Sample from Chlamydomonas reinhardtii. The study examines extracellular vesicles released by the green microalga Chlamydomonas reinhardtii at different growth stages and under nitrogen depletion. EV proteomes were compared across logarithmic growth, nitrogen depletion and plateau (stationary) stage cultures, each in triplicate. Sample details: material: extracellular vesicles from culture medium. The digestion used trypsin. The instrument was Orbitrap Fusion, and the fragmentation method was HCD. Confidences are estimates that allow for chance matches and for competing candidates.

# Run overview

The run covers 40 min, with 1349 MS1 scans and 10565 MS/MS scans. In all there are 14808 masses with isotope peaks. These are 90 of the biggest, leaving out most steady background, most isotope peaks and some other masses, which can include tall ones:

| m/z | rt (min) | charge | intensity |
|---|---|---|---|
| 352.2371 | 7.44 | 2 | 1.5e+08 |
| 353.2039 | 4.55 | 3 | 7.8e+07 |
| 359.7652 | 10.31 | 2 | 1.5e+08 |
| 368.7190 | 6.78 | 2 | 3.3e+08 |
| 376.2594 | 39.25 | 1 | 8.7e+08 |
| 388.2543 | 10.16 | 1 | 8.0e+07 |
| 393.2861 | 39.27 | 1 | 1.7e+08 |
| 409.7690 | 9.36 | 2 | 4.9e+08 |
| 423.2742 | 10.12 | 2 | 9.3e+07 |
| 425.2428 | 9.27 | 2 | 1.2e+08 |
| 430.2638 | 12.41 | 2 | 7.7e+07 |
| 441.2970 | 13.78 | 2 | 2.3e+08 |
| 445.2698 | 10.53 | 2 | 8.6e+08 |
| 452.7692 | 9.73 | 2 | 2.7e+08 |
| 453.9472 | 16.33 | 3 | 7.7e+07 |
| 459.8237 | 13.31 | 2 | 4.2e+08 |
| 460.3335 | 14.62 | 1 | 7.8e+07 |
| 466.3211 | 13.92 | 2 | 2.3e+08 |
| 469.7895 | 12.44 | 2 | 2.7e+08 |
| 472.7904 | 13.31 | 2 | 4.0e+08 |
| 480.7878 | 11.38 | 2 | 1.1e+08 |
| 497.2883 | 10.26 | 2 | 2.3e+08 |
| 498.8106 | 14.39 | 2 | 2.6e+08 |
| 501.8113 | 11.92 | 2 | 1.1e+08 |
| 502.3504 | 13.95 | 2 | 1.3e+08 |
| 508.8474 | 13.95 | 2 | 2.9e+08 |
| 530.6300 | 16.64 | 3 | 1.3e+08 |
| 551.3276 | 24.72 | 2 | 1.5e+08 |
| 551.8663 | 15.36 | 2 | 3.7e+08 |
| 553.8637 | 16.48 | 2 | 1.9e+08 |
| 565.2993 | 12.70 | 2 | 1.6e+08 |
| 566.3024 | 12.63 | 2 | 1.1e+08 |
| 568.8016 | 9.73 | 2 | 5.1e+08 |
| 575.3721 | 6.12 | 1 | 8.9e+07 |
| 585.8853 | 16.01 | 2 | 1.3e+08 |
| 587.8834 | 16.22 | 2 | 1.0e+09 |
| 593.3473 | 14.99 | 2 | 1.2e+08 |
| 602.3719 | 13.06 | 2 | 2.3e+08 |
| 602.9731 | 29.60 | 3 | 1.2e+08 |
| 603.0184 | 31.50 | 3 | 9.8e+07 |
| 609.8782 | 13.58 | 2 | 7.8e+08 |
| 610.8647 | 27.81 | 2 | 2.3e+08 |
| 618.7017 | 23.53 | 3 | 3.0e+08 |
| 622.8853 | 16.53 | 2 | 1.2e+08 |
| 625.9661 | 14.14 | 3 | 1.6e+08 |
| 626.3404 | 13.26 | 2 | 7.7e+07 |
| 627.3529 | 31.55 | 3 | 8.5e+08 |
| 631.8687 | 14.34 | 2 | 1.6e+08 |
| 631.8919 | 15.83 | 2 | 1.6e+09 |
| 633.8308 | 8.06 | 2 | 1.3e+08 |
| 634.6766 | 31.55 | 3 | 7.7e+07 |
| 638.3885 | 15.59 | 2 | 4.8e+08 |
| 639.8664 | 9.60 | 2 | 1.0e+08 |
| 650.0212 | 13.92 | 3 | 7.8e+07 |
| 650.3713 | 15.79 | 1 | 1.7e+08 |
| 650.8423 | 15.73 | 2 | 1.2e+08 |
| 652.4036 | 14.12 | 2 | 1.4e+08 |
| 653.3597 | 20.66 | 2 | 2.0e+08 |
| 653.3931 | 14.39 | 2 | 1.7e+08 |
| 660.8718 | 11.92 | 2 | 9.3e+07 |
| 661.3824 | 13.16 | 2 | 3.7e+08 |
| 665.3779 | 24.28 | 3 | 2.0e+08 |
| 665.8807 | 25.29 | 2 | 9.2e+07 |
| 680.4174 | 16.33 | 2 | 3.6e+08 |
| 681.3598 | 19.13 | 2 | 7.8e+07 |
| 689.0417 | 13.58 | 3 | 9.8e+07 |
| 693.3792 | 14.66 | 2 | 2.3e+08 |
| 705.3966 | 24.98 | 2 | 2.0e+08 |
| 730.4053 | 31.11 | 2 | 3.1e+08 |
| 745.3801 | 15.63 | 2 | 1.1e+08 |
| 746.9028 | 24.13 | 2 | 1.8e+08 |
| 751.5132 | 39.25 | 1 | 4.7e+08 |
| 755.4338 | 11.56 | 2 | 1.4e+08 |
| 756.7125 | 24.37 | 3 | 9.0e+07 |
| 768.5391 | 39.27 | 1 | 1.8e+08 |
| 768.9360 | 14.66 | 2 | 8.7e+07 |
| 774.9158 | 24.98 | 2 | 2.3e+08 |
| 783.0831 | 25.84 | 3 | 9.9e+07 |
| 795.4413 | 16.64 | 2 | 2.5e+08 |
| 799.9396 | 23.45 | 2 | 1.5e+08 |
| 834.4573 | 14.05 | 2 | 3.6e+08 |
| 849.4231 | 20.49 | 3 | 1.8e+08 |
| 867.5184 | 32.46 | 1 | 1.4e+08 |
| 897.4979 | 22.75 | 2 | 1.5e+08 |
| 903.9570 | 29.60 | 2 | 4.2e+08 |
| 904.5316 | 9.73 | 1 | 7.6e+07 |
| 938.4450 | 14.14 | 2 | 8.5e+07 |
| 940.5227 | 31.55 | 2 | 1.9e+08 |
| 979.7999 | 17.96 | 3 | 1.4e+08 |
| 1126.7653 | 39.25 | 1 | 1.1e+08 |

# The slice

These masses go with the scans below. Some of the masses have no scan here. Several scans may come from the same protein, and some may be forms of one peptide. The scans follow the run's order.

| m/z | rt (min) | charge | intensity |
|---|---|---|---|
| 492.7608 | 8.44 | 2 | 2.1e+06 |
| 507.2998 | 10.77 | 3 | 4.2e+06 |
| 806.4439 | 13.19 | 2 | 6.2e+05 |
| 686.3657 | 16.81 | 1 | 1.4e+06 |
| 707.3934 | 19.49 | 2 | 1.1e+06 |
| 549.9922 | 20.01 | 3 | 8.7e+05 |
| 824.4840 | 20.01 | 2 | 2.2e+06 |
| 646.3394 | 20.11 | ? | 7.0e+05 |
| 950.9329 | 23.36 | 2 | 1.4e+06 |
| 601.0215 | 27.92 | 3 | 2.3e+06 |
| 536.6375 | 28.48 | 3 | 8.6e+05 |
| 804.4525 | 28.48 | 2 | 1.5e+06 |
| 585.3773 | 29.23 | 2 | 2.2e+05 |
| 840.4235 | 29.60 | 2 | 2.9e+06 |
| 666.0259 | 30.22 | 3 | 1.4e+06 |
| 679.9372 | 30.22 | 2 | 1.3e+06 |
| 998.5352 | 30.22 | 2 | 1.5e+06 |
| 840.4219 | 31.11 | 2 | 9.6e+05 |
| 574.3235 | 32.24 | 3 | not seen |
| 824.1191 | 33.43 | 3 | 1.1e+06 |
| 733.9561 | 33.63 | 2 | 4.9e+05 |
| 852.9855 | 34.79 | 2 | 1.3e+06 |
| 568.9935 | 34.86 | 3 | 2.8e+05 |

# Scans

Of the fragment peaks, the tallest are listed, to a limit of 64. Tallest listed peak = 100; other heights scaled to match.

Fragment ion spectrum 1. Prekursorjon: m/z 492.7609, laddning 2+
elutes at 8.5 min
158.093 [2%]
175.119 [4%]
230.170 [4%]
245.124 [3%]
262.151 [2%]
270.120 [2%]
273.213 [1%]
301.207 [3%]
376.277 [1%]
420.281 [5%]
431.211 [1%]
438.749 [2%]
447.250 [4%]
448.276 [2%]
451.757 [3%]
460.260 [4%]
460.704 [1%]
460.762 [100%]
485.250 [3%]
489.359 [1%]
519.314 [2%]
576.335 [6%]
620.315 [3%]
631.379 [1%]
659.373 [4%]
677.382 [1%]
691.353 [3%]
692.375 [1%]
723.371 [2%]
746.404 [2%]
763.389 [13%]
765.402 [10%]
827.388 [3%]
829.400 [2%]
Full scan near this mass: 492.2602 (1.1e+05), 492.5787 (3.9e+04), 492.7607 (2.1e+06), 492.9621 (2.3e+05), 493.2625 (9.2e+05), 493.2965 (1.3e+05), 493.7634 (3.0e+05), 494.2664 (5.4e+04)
Call: [TMT6plex]-AFAGM[Oxidation]SR
Match probability: 99%
Runners-up: none
From: Calcium-dependent protein kinase (CHLRE_13g571700v5, A8HSJ3)
Ions assigned: 158.09 (y(1)-NH3), 175.12 (y(1)), 230.17 (whole tag), 245.12 (y(2)-NH3), 262.15 (y(2)), 273.21 (a(1)), 301.21 (b(1)), 420.28 (a(2)), 448.28 (b(2)), 460.76 (precursor-CH4SO^2), 519.31 (b(3)), 576.34 (b(4)), 620.32 (y(6)-CH4SO), 659.37 (b(5)-CH4SO), 723.37 (b(5)), 746.40 (b(6)-CH4SO)

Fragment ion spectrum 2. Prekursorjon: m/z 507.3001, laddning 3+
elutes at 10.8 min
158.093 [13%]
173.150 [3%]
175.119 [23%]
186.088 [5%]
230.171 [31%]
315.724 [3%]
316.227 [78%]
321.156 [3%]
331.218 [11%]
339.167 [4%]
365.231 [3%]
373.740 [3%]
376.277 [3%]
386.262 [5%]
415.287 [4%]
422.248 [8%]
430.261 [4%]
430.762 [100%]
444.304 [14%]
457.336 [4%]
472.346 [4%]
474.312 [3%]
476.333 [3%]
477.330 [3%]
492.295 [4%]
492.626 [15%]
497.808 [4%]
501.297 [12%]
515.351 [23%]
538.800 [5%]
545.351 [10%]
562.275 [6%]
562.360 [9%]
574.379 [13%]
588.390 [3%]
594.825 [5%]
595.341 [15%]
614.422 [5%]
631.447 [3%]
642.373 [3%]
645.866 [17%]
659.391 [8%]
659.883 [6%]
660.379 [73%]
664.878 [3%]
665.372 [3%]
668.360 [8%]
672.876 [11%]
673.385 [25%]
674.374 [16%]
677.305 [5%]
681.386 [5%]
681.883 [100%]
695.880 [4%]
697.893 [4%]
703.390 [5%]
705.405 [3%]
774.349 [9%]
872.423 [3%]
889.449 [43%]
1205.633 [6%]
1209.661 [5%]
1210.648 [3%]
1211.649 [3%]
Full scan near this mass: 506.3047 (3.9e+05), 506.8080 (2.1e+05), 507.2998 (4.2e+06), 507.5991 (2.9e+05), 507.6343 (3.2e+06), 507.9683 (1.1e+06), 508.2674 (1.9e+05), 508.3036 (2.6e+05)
Call: [TMT6plex]-TLTDNDVK[TMT6plex]R
Match probability: 99%
Runners-up: none
From: Calcium-dependent protein kinase (CHLRE_13g571700v5, A8HSJ3)
Ions assigned: 158.09 (y(1)-NH3), 175.12 (y(1)), 230.17 (whole tag), 316.23 (y(3)^2), 331.22 (b(1)), 365.23 (y(4)-NH3^2), 373.74 (y(4)^2), 422.25 (y(5)-NH3^2), 430.76 (y(5)^2), 444.30 (b(2)), 457.34 (int(VK[TMT6plex])), 501.30 (precursor-H2O^3), 515.35 (y(2)-NH3), 538.80 (y(7)^2), 545.35 (b(3)), 595.34 (y(8)^2), 614.42 (y(3)-NH3), 631.45 (y(3)), 642.37 (b(4)-H2O), 660.38 (b(4)), 664.88 (b(8)-NH3^2), 673.39 (b(8)^2), 872.42 (b(6)-NH3), 889.45 (b(6))

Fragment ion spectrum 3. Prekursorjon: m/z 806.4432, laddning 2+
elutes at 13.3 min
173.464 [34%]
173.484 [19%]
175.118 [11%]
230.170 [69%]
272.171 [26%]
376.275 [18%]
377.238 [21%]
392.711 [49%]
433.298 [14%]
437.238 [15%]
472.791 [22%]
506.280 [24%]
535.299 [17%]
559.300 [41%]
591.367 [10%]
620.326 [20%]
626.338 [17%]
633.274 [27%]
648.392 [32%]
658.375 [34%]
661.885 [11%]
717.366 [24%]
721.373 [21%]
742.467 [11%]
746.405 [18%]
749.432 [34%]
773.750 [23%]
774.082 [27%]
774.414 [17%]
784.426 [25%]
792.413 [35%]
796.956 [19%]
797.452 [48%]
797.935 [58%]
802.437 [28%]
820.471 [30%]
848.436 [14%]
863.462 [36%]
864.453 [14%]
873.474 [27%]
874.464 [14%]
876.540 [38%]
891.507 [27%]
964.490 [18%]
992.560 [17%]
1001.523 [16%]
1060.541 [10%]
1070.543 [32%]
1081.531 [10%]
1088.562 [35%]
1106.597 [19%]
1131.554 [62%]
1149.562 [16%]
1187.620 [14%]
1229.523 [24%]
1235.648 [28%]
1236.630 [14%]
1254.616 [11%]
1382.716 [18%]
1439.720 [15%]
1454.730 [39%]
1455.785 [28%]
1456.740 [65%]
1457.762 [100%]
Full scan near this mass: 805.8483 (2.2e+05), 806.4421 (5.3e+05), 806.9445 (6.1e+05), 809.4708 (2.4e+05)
Call: [TMT6plex]-FENTAATGGTGK[TMT6plex]
Match probability: 99%
Runners-up: none
From: Alpha-1,4 glucan phosphorylase (CHLRE_12g552200v5, A8IYK1)
Ions assigned: 230.17 (whole tag), 376.28 (y(1)), 377.24 (b(1)), 433.30 (y(2)), 506.28 (b(2)), 591.37 (y(4)), 620.33 (b(3)), 648.39 (y(5)), 721.37 (b(4)), 749.43 (y(6)), 792.41 (b(5)), 797.94 (precursor-NH3^2), 820.47 (y(7)), 863.46 (b(6)), 891.51 (y(8)), 964.49 (b(7)), 992.56 (y(9)), 1060.54 (b(9)-H2O), 1106.60 (y(10)), 1235.65 (y(11)), 1236.63 (b(11))

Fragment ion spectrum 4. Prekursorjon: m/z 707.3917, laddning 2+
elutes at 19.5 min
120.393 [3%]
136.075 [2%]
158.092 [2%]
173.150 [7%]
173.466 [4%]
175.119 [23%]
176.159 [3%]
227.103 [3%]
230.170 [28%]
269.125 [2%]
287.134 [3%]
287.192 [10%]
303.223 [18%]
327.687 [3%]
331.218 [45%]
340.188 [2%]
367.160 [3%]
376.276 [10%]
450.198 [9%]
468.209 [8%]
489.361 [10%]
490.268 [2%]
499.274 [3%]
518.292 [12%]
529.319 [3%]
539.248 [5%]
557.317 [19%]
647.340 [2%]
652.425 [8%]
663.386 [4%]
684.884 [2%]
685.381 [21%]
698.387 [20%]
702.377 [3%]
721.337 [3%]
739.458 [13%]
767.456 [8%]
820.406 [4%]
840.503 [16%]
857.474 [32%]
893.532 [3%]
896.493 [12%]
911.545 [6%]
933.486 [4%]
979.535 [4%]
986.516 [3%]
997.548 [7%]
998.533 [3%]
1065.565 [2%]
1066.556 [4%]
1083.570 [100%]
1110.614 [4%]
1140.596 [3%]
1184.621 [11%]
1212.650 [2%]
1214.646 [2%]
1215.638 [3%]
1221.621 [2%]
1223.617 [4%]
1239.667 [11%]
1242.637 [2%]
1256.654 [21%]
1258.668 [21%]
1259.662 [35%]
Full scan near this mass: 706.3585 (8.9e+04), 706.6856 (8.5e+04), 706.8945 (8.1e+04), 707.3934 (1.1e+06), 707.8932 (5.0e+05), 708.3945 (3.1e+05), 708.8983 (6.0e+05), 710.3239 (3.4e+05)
Call: [TMT6plex]-TPEPIETLER
Match probability: 99%
Runners-up: none
From: pyruvate, phosphate dikinase (CHLRE_17g734548v5, A0A2K3CR97)
Ions assigned: 158.09 (y(1)-NH3), 175.12 (y(1)), 227.10 (int(PE)), 230.17 (whole tag), 287.13 (y(2)-NH3), 303.22 (a(1)), 331.22 (b(1)), 340.19 (int(EPI)), 518.29 (y(4)), 529.32 (a(3)), 557.32 (b(3)), 647.34 (y(5)), 698.39 (precursor-H2O^2), 739.46 (a(5)), 767.46 (b(5)), 857.47 (y(7)), 896.49 (b(6)), 979.54 (b(7)-H2O), 986.52 (y(8)), 997.55 (b(7)), 1065.57 (y(9)-H2O), 1083.57 (y(9)), 1110.61 (b(8)), 1239.67 (b(9))

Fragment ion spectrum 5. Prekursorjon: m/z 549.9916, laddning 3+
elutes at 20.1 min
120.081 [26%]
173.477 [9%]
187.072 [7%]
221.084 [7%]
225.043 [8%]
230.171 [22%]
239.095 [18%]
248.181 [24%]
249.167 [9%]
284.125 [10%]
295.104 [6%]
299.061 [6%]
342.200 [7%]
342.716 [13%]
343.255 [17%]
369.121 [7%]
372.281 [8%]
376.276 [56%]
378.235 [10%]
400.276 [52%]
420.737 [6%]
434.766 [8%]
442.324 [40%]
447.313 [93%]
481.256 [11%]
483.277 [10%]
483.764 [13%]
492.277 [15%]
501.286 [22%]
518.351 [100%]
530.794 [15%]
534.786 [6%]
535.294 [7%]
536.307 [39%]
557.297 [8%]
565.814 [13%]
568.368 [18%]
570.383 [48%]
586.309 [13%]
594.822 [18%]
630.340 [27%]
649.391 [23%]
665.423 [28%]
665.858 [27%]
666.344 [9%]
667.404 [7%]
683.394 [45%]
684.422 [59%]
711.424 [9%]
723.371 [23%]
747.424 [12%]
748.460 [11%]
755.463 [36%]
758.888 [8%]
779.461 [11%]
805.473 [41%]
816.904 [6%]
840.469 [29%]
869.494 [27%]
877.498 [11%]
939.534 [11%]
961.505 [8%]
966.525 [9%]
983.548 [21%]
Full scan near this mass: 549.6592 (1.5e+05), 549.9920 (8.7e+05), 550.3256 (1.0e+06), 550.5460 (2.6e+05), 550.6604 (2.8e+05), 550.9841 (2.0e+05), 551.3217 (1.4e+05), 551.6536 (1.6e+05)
Call: [TMT6plex]-IVQNANNFAAK[TMT6plex]
Match probability: 99%
Runners-up: none
From: Glycosyl transferase CAP10 domain-containing protein (CHLRE_09g414150v5, A0A2K3DFW8)
Ions assigned: 120.08 (immonium F), 230.17 (whole tag), 343.26 (b(1)), 376.28 (y(1)), 442.32 (b(2)), 447.31 (y(2)), 518.35 (y(3)), 570.38 (b(3)), 665.42 (y(4)), 667.40 (b(4)-NH3), 684.42 (b(4)), 755.46 (b(5)), 779.46 (y(5)), 966.53 (b(7)-NH3), 983.55 (b(7))

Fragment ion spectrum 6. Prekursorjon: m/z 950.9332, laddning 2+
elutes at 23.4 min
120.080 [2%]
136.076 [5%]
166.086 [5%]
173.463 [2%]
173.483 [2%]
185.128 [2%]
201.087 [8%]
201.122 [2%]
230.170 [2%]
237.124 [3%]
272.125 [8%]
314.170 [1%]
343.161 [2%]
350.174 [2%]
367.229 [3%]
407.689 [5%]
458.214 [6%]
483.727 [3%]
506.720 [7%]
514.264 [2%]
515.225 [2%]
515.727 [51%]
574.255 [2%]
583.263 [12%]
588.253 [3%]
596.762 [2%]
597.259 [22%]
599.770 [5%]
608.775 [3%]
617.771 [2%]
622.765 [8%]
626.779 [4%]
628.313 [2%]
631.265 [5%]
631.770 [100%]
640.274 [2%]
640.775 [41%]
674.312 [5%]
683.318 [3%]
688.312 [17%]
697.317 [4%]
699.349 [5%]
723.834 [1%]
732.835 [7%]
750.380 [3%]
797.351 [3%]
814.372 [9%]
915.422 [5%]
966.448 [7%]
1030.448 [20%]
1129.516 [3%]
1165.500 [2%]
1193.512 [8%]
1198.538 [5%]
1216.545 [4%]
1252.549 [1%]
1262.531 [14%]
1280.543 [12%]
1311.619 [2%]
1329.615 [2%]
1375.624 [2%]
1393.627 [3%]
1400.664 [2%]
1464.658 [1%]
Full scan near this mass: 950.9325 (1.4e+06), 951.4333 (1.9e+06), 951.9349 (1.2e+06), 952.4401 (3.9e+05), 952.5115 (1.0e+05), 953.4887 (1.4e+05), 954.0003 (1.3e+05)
Call: [TMT6plex]-HM[Oxidation]NADTDYSIAEAAF
Match probability: 99%
Runners-up: none
From: Maltose/maltodextrin-binding periplasmic protein (malE, P0AEX9, Escherichia coli)
Ions assigned: 120.08 (immonium F), 136.08 (immonium Y), 166.09 (y(1)), 185.13 (int(IA)), 201.09 (int(AE)), 201.12 (int(SI)), 230.17 (whole tag), 237.12 (y(2)), 272.13 (int(AEA)), 314.17 (int(IAE)), 343.16 (int(AEAA)), 367.23 (b(1)), 506.72 (b(7)-H2O^2), 514.26 (b(2)), 515.73 (b(7)^2), 588.25 (b(8)-H2O^2), 597.26 (b(8)^2), 628.31 (b(3)), 631.77 (b(9)-H2O^2), 640.78 (b(9)^2), 688.31 (b(10)-H2O^2), 697.32 (b(10)^2), 699.35 (b(4)), 723.83 (b(11)-H2O^2), 732.84 (b(11)^2), 750.38 (b(5)-CH4SO), 797.35 (b(12)^2), 814.37 (b(5)), 915.42 (b(6)), 966.45 (b(7)-CH4SO), 1030.45 (b(7)), 1129.52 (b(8)-CH4SO), 1193.51 (b(8)), 1216.55 (b(9)-CH4SO), 1252.55 (a(9)), 1262.53 (b(9)-H2O), 1280.54 (b(9)), 1375.62 (b(10)-H2O), 1393.63 (b(10)), 1400.66 (b(11)-CH4SO), 1464.66 (b(11))

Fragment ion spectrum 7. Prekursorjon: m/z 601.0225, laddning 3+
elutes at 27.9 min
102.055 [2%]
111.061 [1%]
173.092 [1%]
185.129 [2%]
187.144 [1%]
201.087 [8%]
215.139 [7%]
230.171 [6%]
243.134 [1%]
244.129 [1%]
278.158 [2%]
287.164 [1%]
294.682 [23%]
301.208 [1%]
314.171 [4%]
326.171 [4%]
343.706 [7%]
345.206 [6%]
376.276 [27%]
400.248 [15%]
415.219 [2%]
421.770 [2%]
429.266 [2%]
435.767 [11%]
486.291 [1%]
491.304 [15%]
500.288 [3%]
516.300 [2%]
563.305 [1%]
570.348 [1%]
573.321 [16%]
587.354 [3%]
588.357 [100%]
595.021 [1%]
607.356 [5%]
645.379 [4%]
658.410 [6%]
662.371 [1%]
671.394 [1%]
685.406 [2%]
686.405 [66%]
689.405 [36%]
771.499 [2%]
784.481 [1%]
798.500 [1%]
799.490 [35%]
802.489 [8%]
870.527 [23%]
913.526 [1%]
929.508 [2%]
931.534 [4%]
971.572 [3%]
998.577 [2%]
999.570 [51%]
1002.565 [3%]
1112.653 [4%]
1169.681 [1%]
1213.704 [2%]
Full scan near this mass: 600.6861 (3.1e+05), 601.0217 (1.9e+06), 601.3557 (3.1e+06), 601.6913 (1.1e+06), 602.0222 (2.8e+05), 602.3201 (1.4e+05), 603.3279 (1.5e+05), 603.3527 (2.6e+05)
Call: [TMT6plex]-AQSGLLAEITPDK[TMT6plex]
Match probability: 99%
Runners-up: none
From: Maltose/maltodextrin-binding periplasmic protein (malE, P0AEX9, Escherichia coli)
Ions assigned: 102.06 (immonium E), 173.09 (int(AE-CO)), 185.13 (int(LA)), 187.14 (int(IT-CO)), 201.09 (int(AE)), 215.14 (int(IT)), 230.17 (whole tag), 243.13 (int(EI)), 294.68 (y(3)^2), 301.21 (b(1)), 314.17 (int(LAE)), 345.21 (y(4)^2), 376.28 (y(1)), 415.22 (int(AEIT)), 429.27 (b(2)), 491.30 (y(2)), 516.30 (b(3)), 570.35 (y(3)-H2O), 573.32 (b(4)), 588.36 (y(3)), 595.02 (precursor-H2O^3), 658.41 (a(5)), 671.39 (y(4)-H2O), 686.41 (b(5)), 689.41 (y(4)), 771.50 (a(6)), 784.48 (y(5)-H2O), 799.49 (b(6)), 802.49 (y(5)), 870.53 (b(7)), 913.53 (y(6)-H2O), 931.53 (y(6)), 971.57 (a(8)), 999.57 (b(8)), 1002.57 (y(7)), 1112.65 (b(9)), 1213.70 (b(10))

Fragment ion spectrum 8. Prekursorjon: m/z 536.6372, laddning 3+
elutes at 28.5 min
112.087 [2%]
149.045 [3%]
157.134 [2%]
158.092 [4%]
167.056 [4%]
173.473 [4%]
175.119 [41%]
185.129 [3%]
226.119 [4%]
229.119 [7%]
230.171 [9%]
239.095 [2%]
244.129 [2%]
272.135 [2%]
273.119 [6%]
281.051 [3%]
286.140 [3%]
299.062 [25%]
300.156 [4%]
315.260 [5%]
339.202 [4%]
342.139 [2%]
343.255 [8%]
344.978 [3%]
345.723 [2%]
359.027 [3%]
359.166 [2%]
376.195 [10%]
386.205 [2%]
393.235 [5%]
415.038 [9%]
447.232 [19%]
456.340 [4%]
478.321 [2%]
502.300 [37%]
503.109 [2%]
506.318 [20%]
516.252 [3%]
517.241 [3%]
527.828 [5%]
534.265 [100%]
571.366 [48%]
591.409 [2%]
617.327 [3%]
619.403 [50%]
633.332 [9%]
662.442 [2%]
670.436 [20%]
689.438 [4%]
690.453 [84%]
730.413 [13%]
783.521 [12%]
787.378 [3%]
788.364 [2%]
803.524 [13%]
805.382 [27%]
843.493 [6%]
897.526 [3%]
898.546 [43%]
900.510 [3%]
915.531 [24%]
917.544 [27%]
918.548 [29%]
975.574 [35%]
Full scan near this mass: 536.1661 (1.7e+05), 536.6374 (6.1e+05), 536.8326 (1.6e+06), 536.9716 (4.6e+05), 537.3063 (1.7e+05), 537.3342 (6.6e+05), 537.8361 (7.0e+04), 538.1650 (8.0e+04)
Call: [TMT6plex]-YLLALDGVSASNR
Match probability: 99%
Runners-up: none
From: Glycosyl transferase CAP10 domain-containing protein (CHLRE_09g414150v5, A0A2K3DFW8)
Ions assigned: 112.09 (immonium R-NH3), 157.13 (int(LA-CO)), 158.09 (y(1)-NH3), 175.12 (y(1)), 185.13 (int(LA)), 226.12 (int(GVS-H2O)), 229.12 (int(LD)), 230.17 (whole tag), 244.13 (int(GVS)), 272.14 (y(2)-NH3), 273.12 (int(ASN)), 286.14 (int(LDG)), 300.16 (int(ALD)), 359.17 (y(3)-NH3), 376.20 (y(3)), 393.24 (b(1)), 447.23 (y(4)), 478.32 (a(2)), 506.32 (b(2)), 516.25 (y(5)-H2O), 517.24 (y(5)-NH3), 534.27 (y(5)), 591.41 (a(3)), 619.40 (b(3)), 633.33 (y(6)), 787.38 (y(8)-H2O), 803.52 (b(5)), 805.38 (y(8)), 918.55 (b(6)), 975.57 (b(7))

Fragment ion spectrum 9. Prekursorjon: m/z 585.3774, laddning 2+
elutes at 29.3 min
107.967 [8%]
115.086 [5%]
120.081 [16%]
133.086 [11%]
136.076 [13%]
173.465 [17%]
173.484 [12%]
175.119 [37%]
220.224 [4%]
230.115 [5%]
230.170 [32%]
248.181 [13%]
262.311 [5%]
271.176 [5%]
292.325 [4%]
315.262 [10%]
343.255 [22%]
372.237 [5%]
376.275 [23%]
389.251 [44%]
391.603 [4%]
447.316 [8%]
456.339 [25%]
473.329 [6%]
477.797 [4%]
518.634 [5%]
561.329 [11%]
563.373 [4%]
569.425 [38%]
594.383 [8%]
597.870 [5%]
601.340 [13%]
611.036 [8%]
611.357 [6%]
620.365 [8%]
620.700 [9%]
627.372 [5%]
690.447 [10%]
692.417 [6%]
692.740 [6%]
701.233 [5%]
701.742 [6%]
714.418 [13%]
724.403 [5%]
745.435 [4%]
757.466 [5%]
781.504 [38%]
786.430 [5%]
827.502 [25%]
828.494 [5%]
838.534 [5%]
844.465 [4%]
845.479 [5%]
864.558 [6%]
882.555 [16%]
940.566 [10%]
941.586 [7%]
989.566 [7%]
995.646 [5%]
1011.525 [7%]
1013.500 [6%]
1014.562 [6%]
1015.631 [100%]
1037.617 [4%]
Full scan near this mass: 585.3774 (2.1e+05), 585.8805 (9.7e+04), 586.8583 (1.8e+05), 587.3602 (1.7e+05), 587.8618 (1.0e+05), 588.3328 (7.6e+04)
Call: [TMT6plex]-LLLPDTLR
Match probability: 80%
Runners-up: none
From: Minus agglutinin (SAD1, Q6SSE8), if the peptide is right
Ions assigned: 175.12 (y(1)), 230.17 (whole tag), 271.18 (y(2)-NH3), 315.26 (a(1)), 343.26 (b(1)), 389.25 (y(3)), 456.34 (b(2)), 569.43 (b(3)), 601.34 (y(5)), 714.42 (y(6)), 781.50 (b(5)), 827.50 (y(7)), 882.56 (b(6)), 995.65 (b(7))

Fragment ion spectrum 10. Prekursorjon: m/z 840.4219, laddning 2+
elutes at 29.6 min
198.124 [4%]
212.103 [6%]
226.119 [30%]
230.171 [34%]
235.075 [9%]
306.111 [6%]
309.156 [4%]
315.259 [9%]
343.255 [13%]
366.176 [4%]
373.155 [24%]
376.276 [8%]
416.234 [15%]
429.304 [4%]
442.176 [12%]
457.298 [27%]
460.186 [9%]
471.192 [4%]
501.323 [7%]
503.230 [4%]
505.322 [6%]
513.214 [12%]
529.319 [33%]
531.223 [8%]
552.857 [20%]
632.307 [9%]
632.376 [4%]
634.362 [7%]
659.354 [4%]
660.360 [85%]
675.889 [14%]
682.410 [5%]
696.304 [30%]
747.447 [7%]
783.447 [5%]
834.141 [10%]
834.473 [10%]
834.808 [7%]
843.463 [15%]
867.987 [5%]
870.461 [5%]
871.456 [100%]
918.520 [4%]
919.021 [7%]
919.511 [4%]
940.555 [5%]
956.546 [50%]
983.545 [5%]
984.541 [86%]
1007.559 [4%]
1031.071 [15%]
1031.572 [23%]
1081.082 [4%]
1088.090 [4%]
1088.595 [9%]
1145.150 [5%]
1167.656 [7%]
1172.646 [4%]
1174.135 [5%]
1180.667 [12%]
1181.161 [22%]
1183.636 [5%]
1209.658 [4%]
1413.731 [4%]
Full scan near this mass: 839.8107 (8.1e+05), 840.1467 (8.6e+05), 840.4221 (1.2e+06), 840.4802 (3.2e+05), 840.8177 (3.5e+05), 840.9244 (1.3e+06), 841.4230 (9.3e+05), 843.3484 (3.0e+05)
Call: [TMT6plex]-GEIMPNIPQM[Oxidation]SAF
Match probability: 99%
Runners-up: none
From: Maltose/maltodextrin-binding periplasmic protein (malE, P0AEX9, Escherichia coli)
Ions assigned: 230.17 (whole tag), 306.11 (int(M[Oxidation]SA)), 373.16 (int(PQM[Oxidation])), 416.23 (b(2)), 460.19 (int(PQM[Oxidation]S)), 471.19 (y(4)), 501.32 (a(3)), 529.32 (b(3)), 531.22 (int(PQM[Oxidation]SA)), 632.31 (y(6)-CH4SO), 660.36 (b(4)), 696.30 (y(6)), 843.46 (a(6)), 871.46 (b(6)), 956.55 (a(7)), 984.54 (b(7)), 1209.66 (b(9))

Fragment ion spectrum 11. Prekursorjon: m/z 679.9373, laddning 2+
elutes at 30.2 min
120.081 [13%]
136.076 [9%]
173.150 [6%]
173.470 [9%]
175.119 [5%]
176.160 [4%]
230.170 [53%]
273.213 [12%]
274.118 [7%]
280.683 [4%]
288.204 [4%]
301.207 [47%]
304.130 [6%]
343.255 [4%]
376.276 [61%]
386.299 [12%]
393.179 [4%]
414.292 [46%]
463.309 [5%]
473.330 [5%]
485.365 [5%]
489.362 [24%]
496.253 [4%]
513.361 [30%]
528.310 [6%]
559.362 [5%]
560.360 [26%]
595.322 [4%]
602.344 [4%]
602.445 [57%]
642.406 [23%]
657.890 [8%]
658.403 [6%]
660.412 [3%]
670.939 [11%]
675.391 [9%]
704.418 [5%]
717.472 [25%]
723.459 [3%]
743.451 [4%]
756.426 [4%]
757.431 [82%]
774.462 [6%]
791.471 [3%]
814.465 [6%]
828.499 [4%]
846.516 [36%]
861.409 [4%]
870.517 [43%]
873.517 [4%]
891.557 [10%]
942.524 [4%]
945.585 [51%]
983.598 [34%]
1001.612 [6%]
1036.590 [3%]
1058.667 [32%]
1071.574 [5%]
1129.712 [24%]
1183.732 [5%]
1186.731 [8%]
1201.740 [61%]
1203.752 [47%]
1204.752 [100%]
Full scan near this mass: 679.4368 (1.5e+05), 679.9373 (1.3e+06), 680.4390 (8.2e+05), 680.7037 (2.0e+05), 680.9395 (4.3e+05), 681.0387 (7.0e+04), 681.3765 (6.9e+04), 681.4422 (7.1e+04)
Call: [TMT6plex]-AIVEDLIK[TMT6plex]
Match probability: 99%
Runners-up: none
From: NAD-dependent epimerase/dehydratase (EZY22, A2PZD2)
Ions assigned: 230.17 (whole tag), 273.21 (a(1)), 301.21 (b(1)), 376.28 (y(1)), 386.30 (a(2)), 414.29 (b(2)), 485.37 (a(3)), 489.36 (y(2)), 513.36 (b(3)), 602.45 (y(3)), 642.41 (b(4)), 670.94 (precursor-H2O^2), 717.47 (y(4)), 757.43 (b(5)), 828.50 (y(5)-H2O), 846.52 (y(5)), 870.52 (b(6)), 945.59 (y(6)), 983.60 (b(7)), 1058.67 (y(7))

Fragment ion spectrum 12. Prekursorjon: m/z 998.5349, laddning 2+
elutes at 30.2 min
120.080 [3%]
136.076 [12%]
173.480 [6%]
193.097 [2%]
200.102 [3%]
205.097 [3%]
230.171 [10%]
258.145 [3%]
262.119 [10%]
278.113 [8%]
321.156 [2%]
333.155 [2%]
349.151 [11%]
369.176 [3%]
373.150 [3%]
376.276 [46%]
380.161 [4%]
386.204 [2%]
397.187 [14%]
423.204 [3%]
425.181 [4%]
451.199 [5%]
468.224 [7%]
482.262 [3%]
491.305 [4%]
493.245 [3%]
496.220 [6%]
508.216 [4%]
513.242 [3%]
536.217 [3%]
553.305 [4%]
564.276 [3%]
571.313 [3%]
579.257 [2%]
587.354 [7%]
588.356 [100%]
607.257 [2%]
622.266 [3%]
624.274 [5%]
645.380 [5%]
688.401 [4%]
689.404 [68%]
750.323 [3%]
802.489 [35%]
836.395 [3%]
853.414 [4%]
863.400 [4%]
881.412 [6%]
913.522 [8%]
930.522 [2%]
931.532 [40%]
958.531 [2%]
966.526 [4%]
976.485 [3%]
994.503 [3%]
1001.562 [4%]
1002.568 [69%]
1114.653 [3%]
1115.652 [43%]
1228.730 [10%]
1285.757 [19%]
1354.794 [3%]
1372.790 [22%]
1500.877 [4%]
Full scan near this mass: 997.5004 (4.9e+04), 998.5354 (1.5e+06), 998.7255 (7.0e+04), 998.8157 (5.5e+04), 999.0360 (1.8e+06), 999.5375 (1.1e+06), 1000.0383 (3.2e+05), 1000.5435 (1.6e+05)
Compared with scan 7, the neutral mass is about 195.01 Da heavier. The peaks in common include scan 7's y(1), y(2), y(3), y(4), y(5), y(6) and y(7). Shifted by that mass: scan 7's b(1) to 496.22 (b(5) here), b(2) to 624.27 (b(6) here), b(5) to 881.41 (b(9) here), b(6) to 994.50 (b(10) here).
Call: FGGYAQSGLLAEITPDK[TMT6plex]
Match probability: 99%
Runners-up: none
From: Maltose/maltodextrin-binding periplasmic protein (malE, P0AEX9, Escherichia coli)
Ions assigned: 120.08 (immonium F), 136.08 (immonium Y), 200.10 (int(AQ)), 205.10 (b(2)), 230.17 (whole tag), 258.15 (int(SGL)), 262.12 (b(3)), 278.11 (int(GGY)), 349.15 (int(GGYA)), 376.28 (y(1)), 386.20 (int(QSGL)), 397.19 (a(4)), 425.18 (b(4)), 468.22 (a(5)), 491.31 (y(2)), 496.22 (b(5)), 588.36 (y(3)), 607.26 (b(6)-NH3), 624.27 (b(6)), 689.40 (y(4)), 750.32 (b(8)-H2O), 802.49 (y(5)), 863.40 (b(9)-H2O), 881.41 (b(9)), 913.52 (y(6)-H2O), 931.53 (y(6)), 976.49 (b(10)-H2O), 994.50 (b(10)), 1002.57 (y(7)), 1115.65 (y(8)), 1228.73 (y(9)), 1285.76 (y(10)), 1372.79 (y(11))

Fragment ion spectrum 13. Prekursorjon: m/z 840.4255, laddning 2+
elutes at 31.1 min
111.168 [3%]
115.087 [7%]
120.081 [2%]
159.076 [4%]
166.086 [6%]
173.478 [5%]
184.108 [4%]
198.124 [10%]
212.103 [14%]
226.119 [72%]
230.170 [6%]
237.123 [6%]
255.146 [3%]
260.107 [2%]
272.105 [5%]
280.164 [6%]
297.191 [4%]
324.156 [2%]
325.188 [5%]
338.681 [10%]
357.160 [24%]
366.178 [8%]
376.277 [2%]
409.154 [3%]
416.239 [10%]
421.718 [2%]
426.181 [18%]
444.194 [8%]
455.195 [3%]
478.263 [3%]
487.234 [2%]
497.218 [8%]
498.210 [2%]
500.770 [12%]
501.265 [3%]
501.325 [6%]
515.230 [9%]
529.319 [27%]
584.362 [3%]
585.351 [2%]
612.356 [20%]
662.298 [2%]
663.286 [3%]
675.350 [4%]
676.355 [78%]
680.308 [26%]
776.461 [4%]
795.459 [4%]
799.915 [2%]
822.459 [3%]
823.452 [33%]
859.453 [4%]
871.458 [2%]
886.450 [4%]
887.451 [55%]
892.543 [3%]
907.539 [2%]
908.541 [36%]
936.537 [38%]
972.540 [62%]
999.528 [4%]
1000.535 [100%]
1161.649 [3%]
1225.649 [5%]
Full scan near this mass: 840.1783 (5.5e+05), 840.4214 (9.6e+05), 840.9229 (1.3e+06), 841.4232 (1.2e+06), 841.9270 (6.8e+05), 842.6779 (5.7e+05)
Call: [TMT6plex]-GEIM[Oxidation]PNIPQMSAF
Match probability: 99%
Runners-up: none
From: Maltose/maltodextrin-binding periplasmic protein (malE, P0AEX9, Escherichia coli)
Ions assigned: 120.08 (immonium F), 159.08 (int(SA)), 166.09 (y(1)), 184.11 (int(PN-CO)), 198.12 (int(PQ-CO)), 212.10 (int(PN)), 226.12 (int(PQ)), 230.17 (whole tag), 237.12 (y(2)), 260.11 (int(QM)), 324.16 (y(3)), 325.19 (int(PNI)), 357.16 (int(PQM)), 416.24 (b(2)), 444.19 (int(PQMS)), 455.20 (y(4)), 501.33 (a(3)), 515.23 (int(PQMSA)), 529.32 (b(3)), 612.36 (b(4)-CH4SO), 662.30 (y(6)-H2O), 663.29 (y(6)-NH3), 676.36 (b(4)), 680.31 (y(6)), 823.45 (b(6)-CH4SO), 859.45 (a(6)), 887.45 (b(6)), 936.54 (b(7)-CH4SO), 972.54 (a(7)), 1000.54 (b(7)), 1161.65 (b(9)-CH4SO), 1225.65 (b(9))

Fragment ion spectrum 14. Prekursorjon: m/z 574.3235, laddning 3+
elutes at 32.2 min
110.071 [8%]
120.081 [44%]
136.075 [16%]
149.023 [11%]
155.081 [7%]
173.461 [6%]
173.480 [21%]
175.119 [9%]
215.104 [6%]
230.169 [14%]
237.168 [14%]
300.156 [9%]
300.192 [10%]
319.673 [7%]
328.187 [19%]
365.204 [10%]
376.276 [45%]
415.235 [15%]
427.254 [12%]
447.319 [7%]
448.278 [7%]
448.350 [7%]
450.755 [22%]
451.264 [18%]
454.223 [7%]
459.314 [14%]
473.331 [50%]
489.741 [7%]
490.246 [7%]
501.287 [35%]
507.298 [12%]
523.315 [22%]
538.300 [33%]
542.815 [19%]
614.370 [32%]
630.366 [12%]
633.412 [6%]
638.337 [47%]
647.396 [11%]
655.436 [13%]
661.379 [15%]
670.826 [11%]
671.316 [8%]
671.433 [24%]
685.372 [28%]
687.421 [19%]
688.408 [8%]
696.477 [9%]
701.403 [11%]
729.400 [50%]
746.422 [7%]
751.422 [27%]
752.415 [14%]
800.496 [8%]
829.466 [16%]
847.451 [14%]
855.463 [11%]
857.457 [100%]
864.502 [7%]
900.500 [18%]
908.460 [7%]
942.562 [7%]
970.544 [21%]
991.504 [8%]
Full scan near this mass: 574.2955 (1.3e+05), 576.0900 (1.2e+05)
Call: [TMT6plex]-GVDLDQLLDM[Oxidation]K[TMT6plex]
Match probability: 99%
Runners-up: none
From: Uncharacterized protein (CHLRE_08g360900v5, A8J493)
Ions assigned: 230.17 (whole tag), 319.67 (y(3)^2), 328.19 (int(VDL)), 376.28 (y(1)), 459.31 (y(2)-CH4SO), 501.29 (b(3)), 523.32 (y(2)), 614.37 (b(4)), 638.34 (y(3)), 687.42 (y(4)-CH4SO), 701.40 (a(5)), 729.40 (b(5)), 751.42 (y(4)), 829.47 (a(6)), 857.46 (b(6)), 864.50 (y(5)), 970.54 (b(7))

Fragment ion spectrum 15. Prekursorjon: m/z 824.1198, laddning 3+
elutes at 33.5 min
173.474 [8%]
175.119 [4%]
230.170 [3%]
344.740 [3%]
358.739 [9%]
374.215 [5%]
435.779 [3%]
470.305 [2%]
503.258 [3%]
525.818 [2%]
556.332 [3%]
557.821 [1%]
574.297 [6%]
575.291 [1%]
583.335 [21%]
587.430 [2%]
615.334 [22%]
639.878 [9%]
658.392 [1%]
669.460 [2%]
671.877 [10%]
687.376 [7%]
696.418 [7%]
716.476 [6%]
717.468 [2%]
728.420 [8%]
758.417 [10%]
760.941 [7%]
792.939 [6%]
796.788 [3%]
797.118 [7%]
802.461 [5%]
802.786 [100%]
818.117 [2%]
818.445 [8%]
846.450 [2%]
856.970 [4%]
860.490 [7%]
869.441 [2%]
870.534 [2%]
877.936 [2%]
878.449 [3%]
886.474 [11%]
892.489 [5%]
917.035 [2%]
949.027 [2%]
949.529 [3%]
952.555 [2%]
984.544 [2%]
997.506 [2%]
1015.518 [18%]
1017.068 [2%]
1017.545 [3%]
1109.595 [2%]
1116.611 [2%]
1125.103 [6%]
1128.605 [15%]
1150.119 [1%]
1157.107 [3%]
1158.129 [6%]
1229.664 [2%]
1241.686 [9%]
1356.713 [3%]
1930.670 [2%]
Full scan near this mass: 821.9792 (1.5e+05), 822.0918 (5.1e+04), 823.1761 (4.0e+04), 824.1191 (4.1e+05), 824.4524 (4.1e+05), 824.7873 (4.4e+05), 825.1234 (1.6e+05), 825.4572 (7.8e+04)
Call: [TMT6plex]-K[TMT6plex]EPGPM[Oxidation]DIIEQALAEAQR
Match probability: 99%
Runners-up: none
From: Calcium-dependent protein kinase (CHLRE_13g571700v5, A8HSJ3)
Ions assigned: 175.12 (y(1)), 230.17 (whole tag), 358.74 (b(2)^2), 374.22 (y(3)), 435.78 (b(4)^2), 503.26 (y(4)), 557.82 (b(6)^2), 574.30 (y(5)), 587.43 (b(1)), 615.33 (b(7)^2), 671.88 (b(8)^2), 687.38 (y(6)), 716.48 (b(2)), 728.42 (b(9)^2), 758.42 (y(7)), 792.94 (b(10)^2), 802.79 (precursor-CH4SO^3), 818.12 (precursor-H2O^3), 818.45 (precursor-NH3^3), 856.97 (b(11)^2), 869.44 (y(8)-NH3), 877.94 (y(16)^2), 886.47 (y(8)), 892.49 (b(12)^2), 949.03 (b(13)^2), 949.53 (b(13)^2 M+1), 984.54 (b(14)^2), 997.51 (y(9)-H2O), 1015.52 (y(9)), 1128.61 (y(10)), 1229.66 (b(7)), 1241.69 (y(11)), 1356.71 (y(12))

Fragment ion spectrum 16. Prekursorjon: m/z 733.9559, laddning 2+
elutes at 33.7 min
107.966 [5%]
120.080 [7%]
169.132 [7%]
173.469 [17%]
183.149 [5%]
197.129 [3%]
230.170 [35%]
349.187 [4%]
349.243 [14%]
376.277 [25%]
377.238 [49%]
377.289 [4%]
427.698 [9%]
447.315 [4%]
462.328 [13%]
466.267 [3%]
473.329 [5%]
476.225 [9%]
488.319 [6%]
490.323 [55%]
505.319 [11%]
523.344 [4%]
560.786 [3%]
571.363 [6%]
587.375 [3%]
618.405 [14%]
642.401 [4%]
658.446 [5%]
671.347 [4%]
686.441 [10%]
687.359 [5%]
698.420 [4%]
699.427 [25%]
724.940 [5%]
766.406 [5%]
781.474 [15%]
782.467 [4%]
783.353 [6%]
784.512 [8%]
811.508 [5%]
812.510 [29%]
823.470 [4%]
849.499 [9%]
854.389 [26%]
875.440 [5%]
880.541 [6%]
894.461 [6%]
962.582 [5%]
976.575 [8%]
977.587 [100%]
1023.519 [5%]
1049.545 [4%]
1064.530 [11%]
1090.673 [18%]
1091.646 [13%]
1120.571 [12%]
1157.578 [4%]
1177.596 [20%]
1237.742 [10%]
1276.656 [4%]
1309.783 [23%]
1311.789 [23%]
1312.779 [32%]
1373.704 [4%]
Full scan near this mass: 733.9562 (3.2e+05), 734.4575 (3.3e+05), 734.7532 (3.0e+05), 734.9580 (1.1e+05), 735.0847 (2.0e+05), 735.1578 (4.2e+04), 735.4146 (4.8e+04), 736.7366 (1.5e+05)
Call: [TMT6plex]-FLPVYLEK[TMT6plex]
Match probability: 99%
Runners-up: none
From: pyruvate, phosphate dikinase (CHLRE_17g734548v5, A0A2K3CR97)
Ions assigned: 120.08 (immonium F), 169.13 (int(PV-CO)), 197.13 (int(PV)), 230.17 (whole tag), 349.24 (a(1)), 376.28 (y(1)), 377.24 (b(1)), 462.33 (a(2)), 490.32 (b(2)), 505.32 (y(2)), 587.38 (b(3)), 618.41 (y(3)), 658.45 (a(4)), 686.44 (b(4)), 724.94 (precursor-H2O^2), 781.47 (y(4)), 849.50 (b(5)), 880.54 (y(5)), 962.58 (b(6)), 977.59 (y(6)), 1090.67 (y(7)), 1091.65 (b(7))

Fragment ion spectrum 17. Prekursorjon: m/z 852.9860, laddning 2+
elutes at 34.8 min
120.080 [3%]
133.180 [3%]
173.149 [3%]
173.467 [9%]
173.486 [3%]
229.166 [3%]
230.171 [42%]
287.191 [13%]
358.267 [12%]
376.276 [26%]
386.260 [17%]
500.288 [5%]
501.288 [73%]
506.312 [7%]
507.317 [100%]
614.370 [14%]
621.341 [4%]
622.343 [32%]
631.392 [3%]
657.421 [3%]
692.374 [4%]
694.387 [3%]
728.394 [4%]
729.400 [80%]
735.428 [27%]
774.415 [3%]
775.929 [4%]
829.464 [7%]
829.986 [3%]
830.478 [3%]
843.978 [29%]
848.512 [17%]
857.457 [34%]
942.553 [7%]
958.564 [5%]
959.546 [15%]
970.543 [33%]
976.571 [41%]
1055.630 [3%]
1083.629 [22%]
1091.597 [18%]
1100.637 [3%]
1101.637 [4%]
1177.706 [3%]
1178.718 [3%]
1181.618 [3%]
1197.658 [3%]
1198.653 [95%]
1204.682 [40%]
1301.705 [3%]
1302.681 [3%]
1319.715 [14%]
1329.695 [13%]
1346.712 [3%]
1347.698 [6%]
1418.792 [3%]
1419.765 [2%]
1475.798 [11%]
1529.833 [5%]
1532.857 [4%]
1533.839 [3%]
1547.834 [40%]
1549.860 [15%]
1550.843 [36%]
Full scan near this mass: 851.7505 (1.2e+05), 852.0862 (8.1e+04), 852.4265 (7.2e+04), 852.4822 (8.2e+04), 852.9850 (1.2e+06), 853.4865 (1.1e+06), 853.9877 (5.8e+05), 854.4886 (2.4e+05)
Against scan 14, this peptide measures about 15.99 Da lighter. The peaks in common include that scan's b(3), b(4), b(5), b(6), b(7) and y(1). Shifted by that mass: that scan's y(2) to 507.32, y(3) to 622.34, y(4) to 735.43, y(5) to 848.51.
Call: [TMT6plex]-GVDLDQLLDMK[TMT6plex]
Match probability: 99%
Runners-up: none
From: Uncharacterized protein (CHLRE_08g360900v5, A8J493)
Ions assigned: 230.17 (whole tag), 287.19 (b(1)), 358.27 (a(2)), 376.28 (y(1)), 386.26 (b(2)), 501.29 (b(3)), 507.32 (y(2)), 614.37 (b(4)), 622.34 (y(3)), 729.40 (b(5)), 735.43 (y(4)), 829.46 (a(6)), 843.98 (precursor-H2O^2), 848.51 (y(5)), 857.46 (b(6)), 942.55 (a(7)), 958.56 (y(6)-H2O), 959.55 (y(6)-NH3), 970.54 (b(7)), 976.57 (y(6)), 1055.63 (a(8)), 1083.63 (b(8)), 1091.60 (y(7)), 1181.62 (b(9)-NH3), 1198.65 (b(9)), 1204.68 (y(8)), 1301.71 (y(9)-H2O), 1302.68 (y(9)-NH3), 1319.72 (y(9)), 1329.70 (b(10))

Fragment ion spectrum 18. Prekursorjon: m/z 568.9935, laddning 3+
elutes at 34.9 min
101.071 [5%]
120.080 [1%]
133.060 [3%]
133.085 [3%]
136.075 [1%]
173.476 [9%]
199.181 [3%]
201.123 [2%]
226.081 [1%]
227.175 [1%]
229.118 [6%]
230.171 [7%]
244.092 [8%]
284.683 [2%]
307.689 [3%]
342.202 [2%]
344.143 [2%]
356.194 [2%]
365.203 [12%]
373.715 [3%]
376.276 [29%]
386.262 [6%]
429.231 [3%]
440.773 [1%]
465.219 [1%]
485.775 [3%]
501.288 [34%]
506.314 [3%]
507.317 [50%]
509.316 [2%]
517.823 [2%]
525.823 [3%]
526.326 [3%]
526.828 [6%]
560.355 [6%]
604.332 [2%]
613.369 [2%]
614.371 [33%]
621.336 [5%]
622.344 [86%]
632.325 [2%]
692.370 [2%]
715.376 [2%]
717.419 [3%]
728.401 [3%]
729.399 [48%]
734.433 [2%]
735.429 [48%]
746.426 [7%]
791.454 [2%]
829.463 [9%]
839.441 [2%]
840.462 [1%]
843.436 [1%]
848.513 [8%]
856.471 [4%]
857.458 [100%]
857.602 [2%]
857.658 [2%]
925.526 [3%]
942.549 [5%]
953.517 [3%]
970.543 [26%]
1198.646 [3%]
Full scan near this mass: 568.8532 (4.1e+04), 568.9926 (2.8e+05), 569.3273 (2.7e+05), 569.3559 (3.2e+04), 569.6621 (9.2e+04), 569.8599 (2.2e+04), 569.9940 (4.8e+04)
The same neutral mass as scan 17, at another charge and at about the same time. Shared peaks include scan 17's b(6), b(7), b(9), y(1), y(2), y(3), y(4) and y(5).
Call: [TMT6plex]-GVDLDQLLDMK[TMT6plex]
Match probability: 99%
Runners-up: none
From: Uncharacterized protein (CHLRE_08g360900v5, A8J493)
Ions assigned: 101.07 (immonium Q), 199.18 (int(LL-CO)), 201.12 (int(DL-CO)), 227.18 (int(LL)), 229.12 (int(DL)), 230.17 (whole tag), 244.09 (int(DQ)), 342.20 (int(LLD)), 376.28 (y(1)), 386.26 (b(2)), 501.29 (b(3)), 507.32 (y(2)), 604.33 (y(3)-H2O), 614.37 (b(4)), 622.34 (y(3)), 717.42 (y(4)-H2O), 729.40 (b(5)), 735.43 (y(4)), 829.46 (a(6)), 839.44 (b(6)-H2O), 848.51 (y(5)), 857.46 (b(6)), 942.55 (a(7)), 953.52 (b(7)-NH3), 970.54 (b(7)), 1198.65 (b(9))

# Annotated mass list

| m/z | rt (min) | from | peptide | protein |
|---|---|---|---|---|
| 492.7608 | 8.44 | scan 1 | [TMT6plex]-AFAGM[Oxidation]SR | Calcium-dependent protein kinase (A8HSJ3) |
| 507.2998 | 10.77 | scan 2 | [TMT6plex]-TLTDNDVK[TMT6plex]R | Calcium-dependent protein kinase (A8HSJ3) |
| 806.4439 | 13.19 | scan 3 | [TMT6plex]-FENTAATGGTGK[TMT6plex] | Alpha-1,4 glucan phosphorylase (A8IYK1) |
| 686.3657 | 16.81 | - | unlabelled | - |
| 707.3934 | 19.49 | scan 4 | [TMT6plex]-TPEPIETLER | pyruvate, phosphate dikinase (A0A2K3CR97) |
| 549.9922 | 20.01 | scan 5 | [TMT6plex]-IVQNANNFAAK[TMT6plex] | Glycosyl transferase CAP10 domain-containing protein (A0A2K3DFW8) |
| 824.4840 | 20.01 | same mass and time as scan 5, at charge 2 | [TMT6plex]-IVQNANNFAAK[TMT6plex] | Glycosyl transferase CAP10 domain-containing protein (A0A2K3DFW8) |
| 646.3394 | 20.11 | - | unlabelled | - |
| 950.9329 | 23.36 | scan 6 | [TMT6plex]-HM[Oxidation]NADTDYSIAEAAF | malE |
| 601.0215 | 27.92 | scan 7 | [TMT6plex]-AQSGLLAEITPDK[TMT6plex] | malE |
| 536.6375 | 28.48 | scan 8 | [TMT6plex]-YLLALDGVSASNR | Glycosyl transferase CAP10 domain-containing protein (A0A2K3DFW8) |
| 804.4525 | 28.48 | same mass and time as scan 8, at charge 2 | [TMT6plex]-YLLALDGVSASNR | Glycosyl transferase CAP10 domain-containing protein (A0A2K3DFW8) |
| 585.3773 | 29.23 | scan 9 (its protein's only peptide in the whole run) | [TMT6plex]-LLLPDTLR (uncertain) | SAD1, if the peptide is right (rests on one peptide) |
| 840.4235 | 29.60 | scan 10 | [TMT6plex]-GEIMPNIPQM[Oxidation]SAF | malE |
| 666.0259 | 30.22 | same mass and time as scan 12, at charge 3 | FGGYAQSGLLAEITPDK[TMT6plex] | malE |
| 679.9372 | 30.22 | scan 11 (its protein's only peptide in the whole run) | [TMT6plex]-AIVEDLIK[TMT6plex] | EZY22 (rests on one peptide) |
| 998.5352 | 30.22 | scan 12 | FGGYAQSGLLAEITPDK[TMT6plex] | malE |
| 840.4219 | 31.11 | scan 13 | [TMT6plex]-GEIM[Oxidation]PNIPQMSAF | malE |
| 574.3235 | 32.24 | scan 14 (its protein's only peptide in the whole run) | [TMT6plex]-GVDLDQLLDM[Oxidation]K[TMT6plex] | Uncharacterized protein (A8J493) (rests on one peptide) |
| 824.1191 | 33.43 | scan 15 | [TMT6plex]-K[TMT6plex]EPGPM[Oxidation]DIIEQALAEAQR | Calcium-dependent protein kinase (A8HSJ3) |
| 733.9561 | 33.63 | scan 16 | [TMT6plex]-FLPVYLEK[TMT6plex] | pyruvate, phosphate dikinase (A0A2K3CR97) |
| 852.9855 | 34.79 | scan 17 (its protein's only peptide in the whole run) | [TMT6plex]-GVDLDQLLDMK[TMT6plex] | Uncharacterized protein (A8J493) (rests on one peptide) |
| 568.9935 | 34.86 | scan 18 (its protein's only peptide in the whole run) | [TMT6plex]-GVDLDQLLDMK[TMT6plex] | Uncharacterized protein (A8J493) (rests on one peptide) |

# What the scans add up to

- Scans 1, 2 and 15: 3 peptides of Calcium-dependent protein kinase (CHLRE_13g571700v5, A8HSJ3). These scans cover residues 35-52, 345-351 and 363-371 of its 504 residues.
- Scans 4 and 16: 2 peptides of pyruvate, phosphate dikinase (CHLRE_17g734548v5, A0A2K3CR97). These scans cover residues 369-378 and 870-877 of its 967 residues.
- Scans 5 and 8: 2 peptides of Glycosyl transferase CAP10 domain-containing protein (CHLRE_09g414150v5, A0A2K3DFW8). These scans cover residues 262-274 and 336-346 of its 420 residues.
- Scans 6, 7, 10, 12 and 13: 4 peptides of Maltose/maltodextrin-binding periplasmic protein (malE, P0AEX9, Escherichia coli). These scans cover residues 93-109, 229-243 and 353-365 of its 396 residues.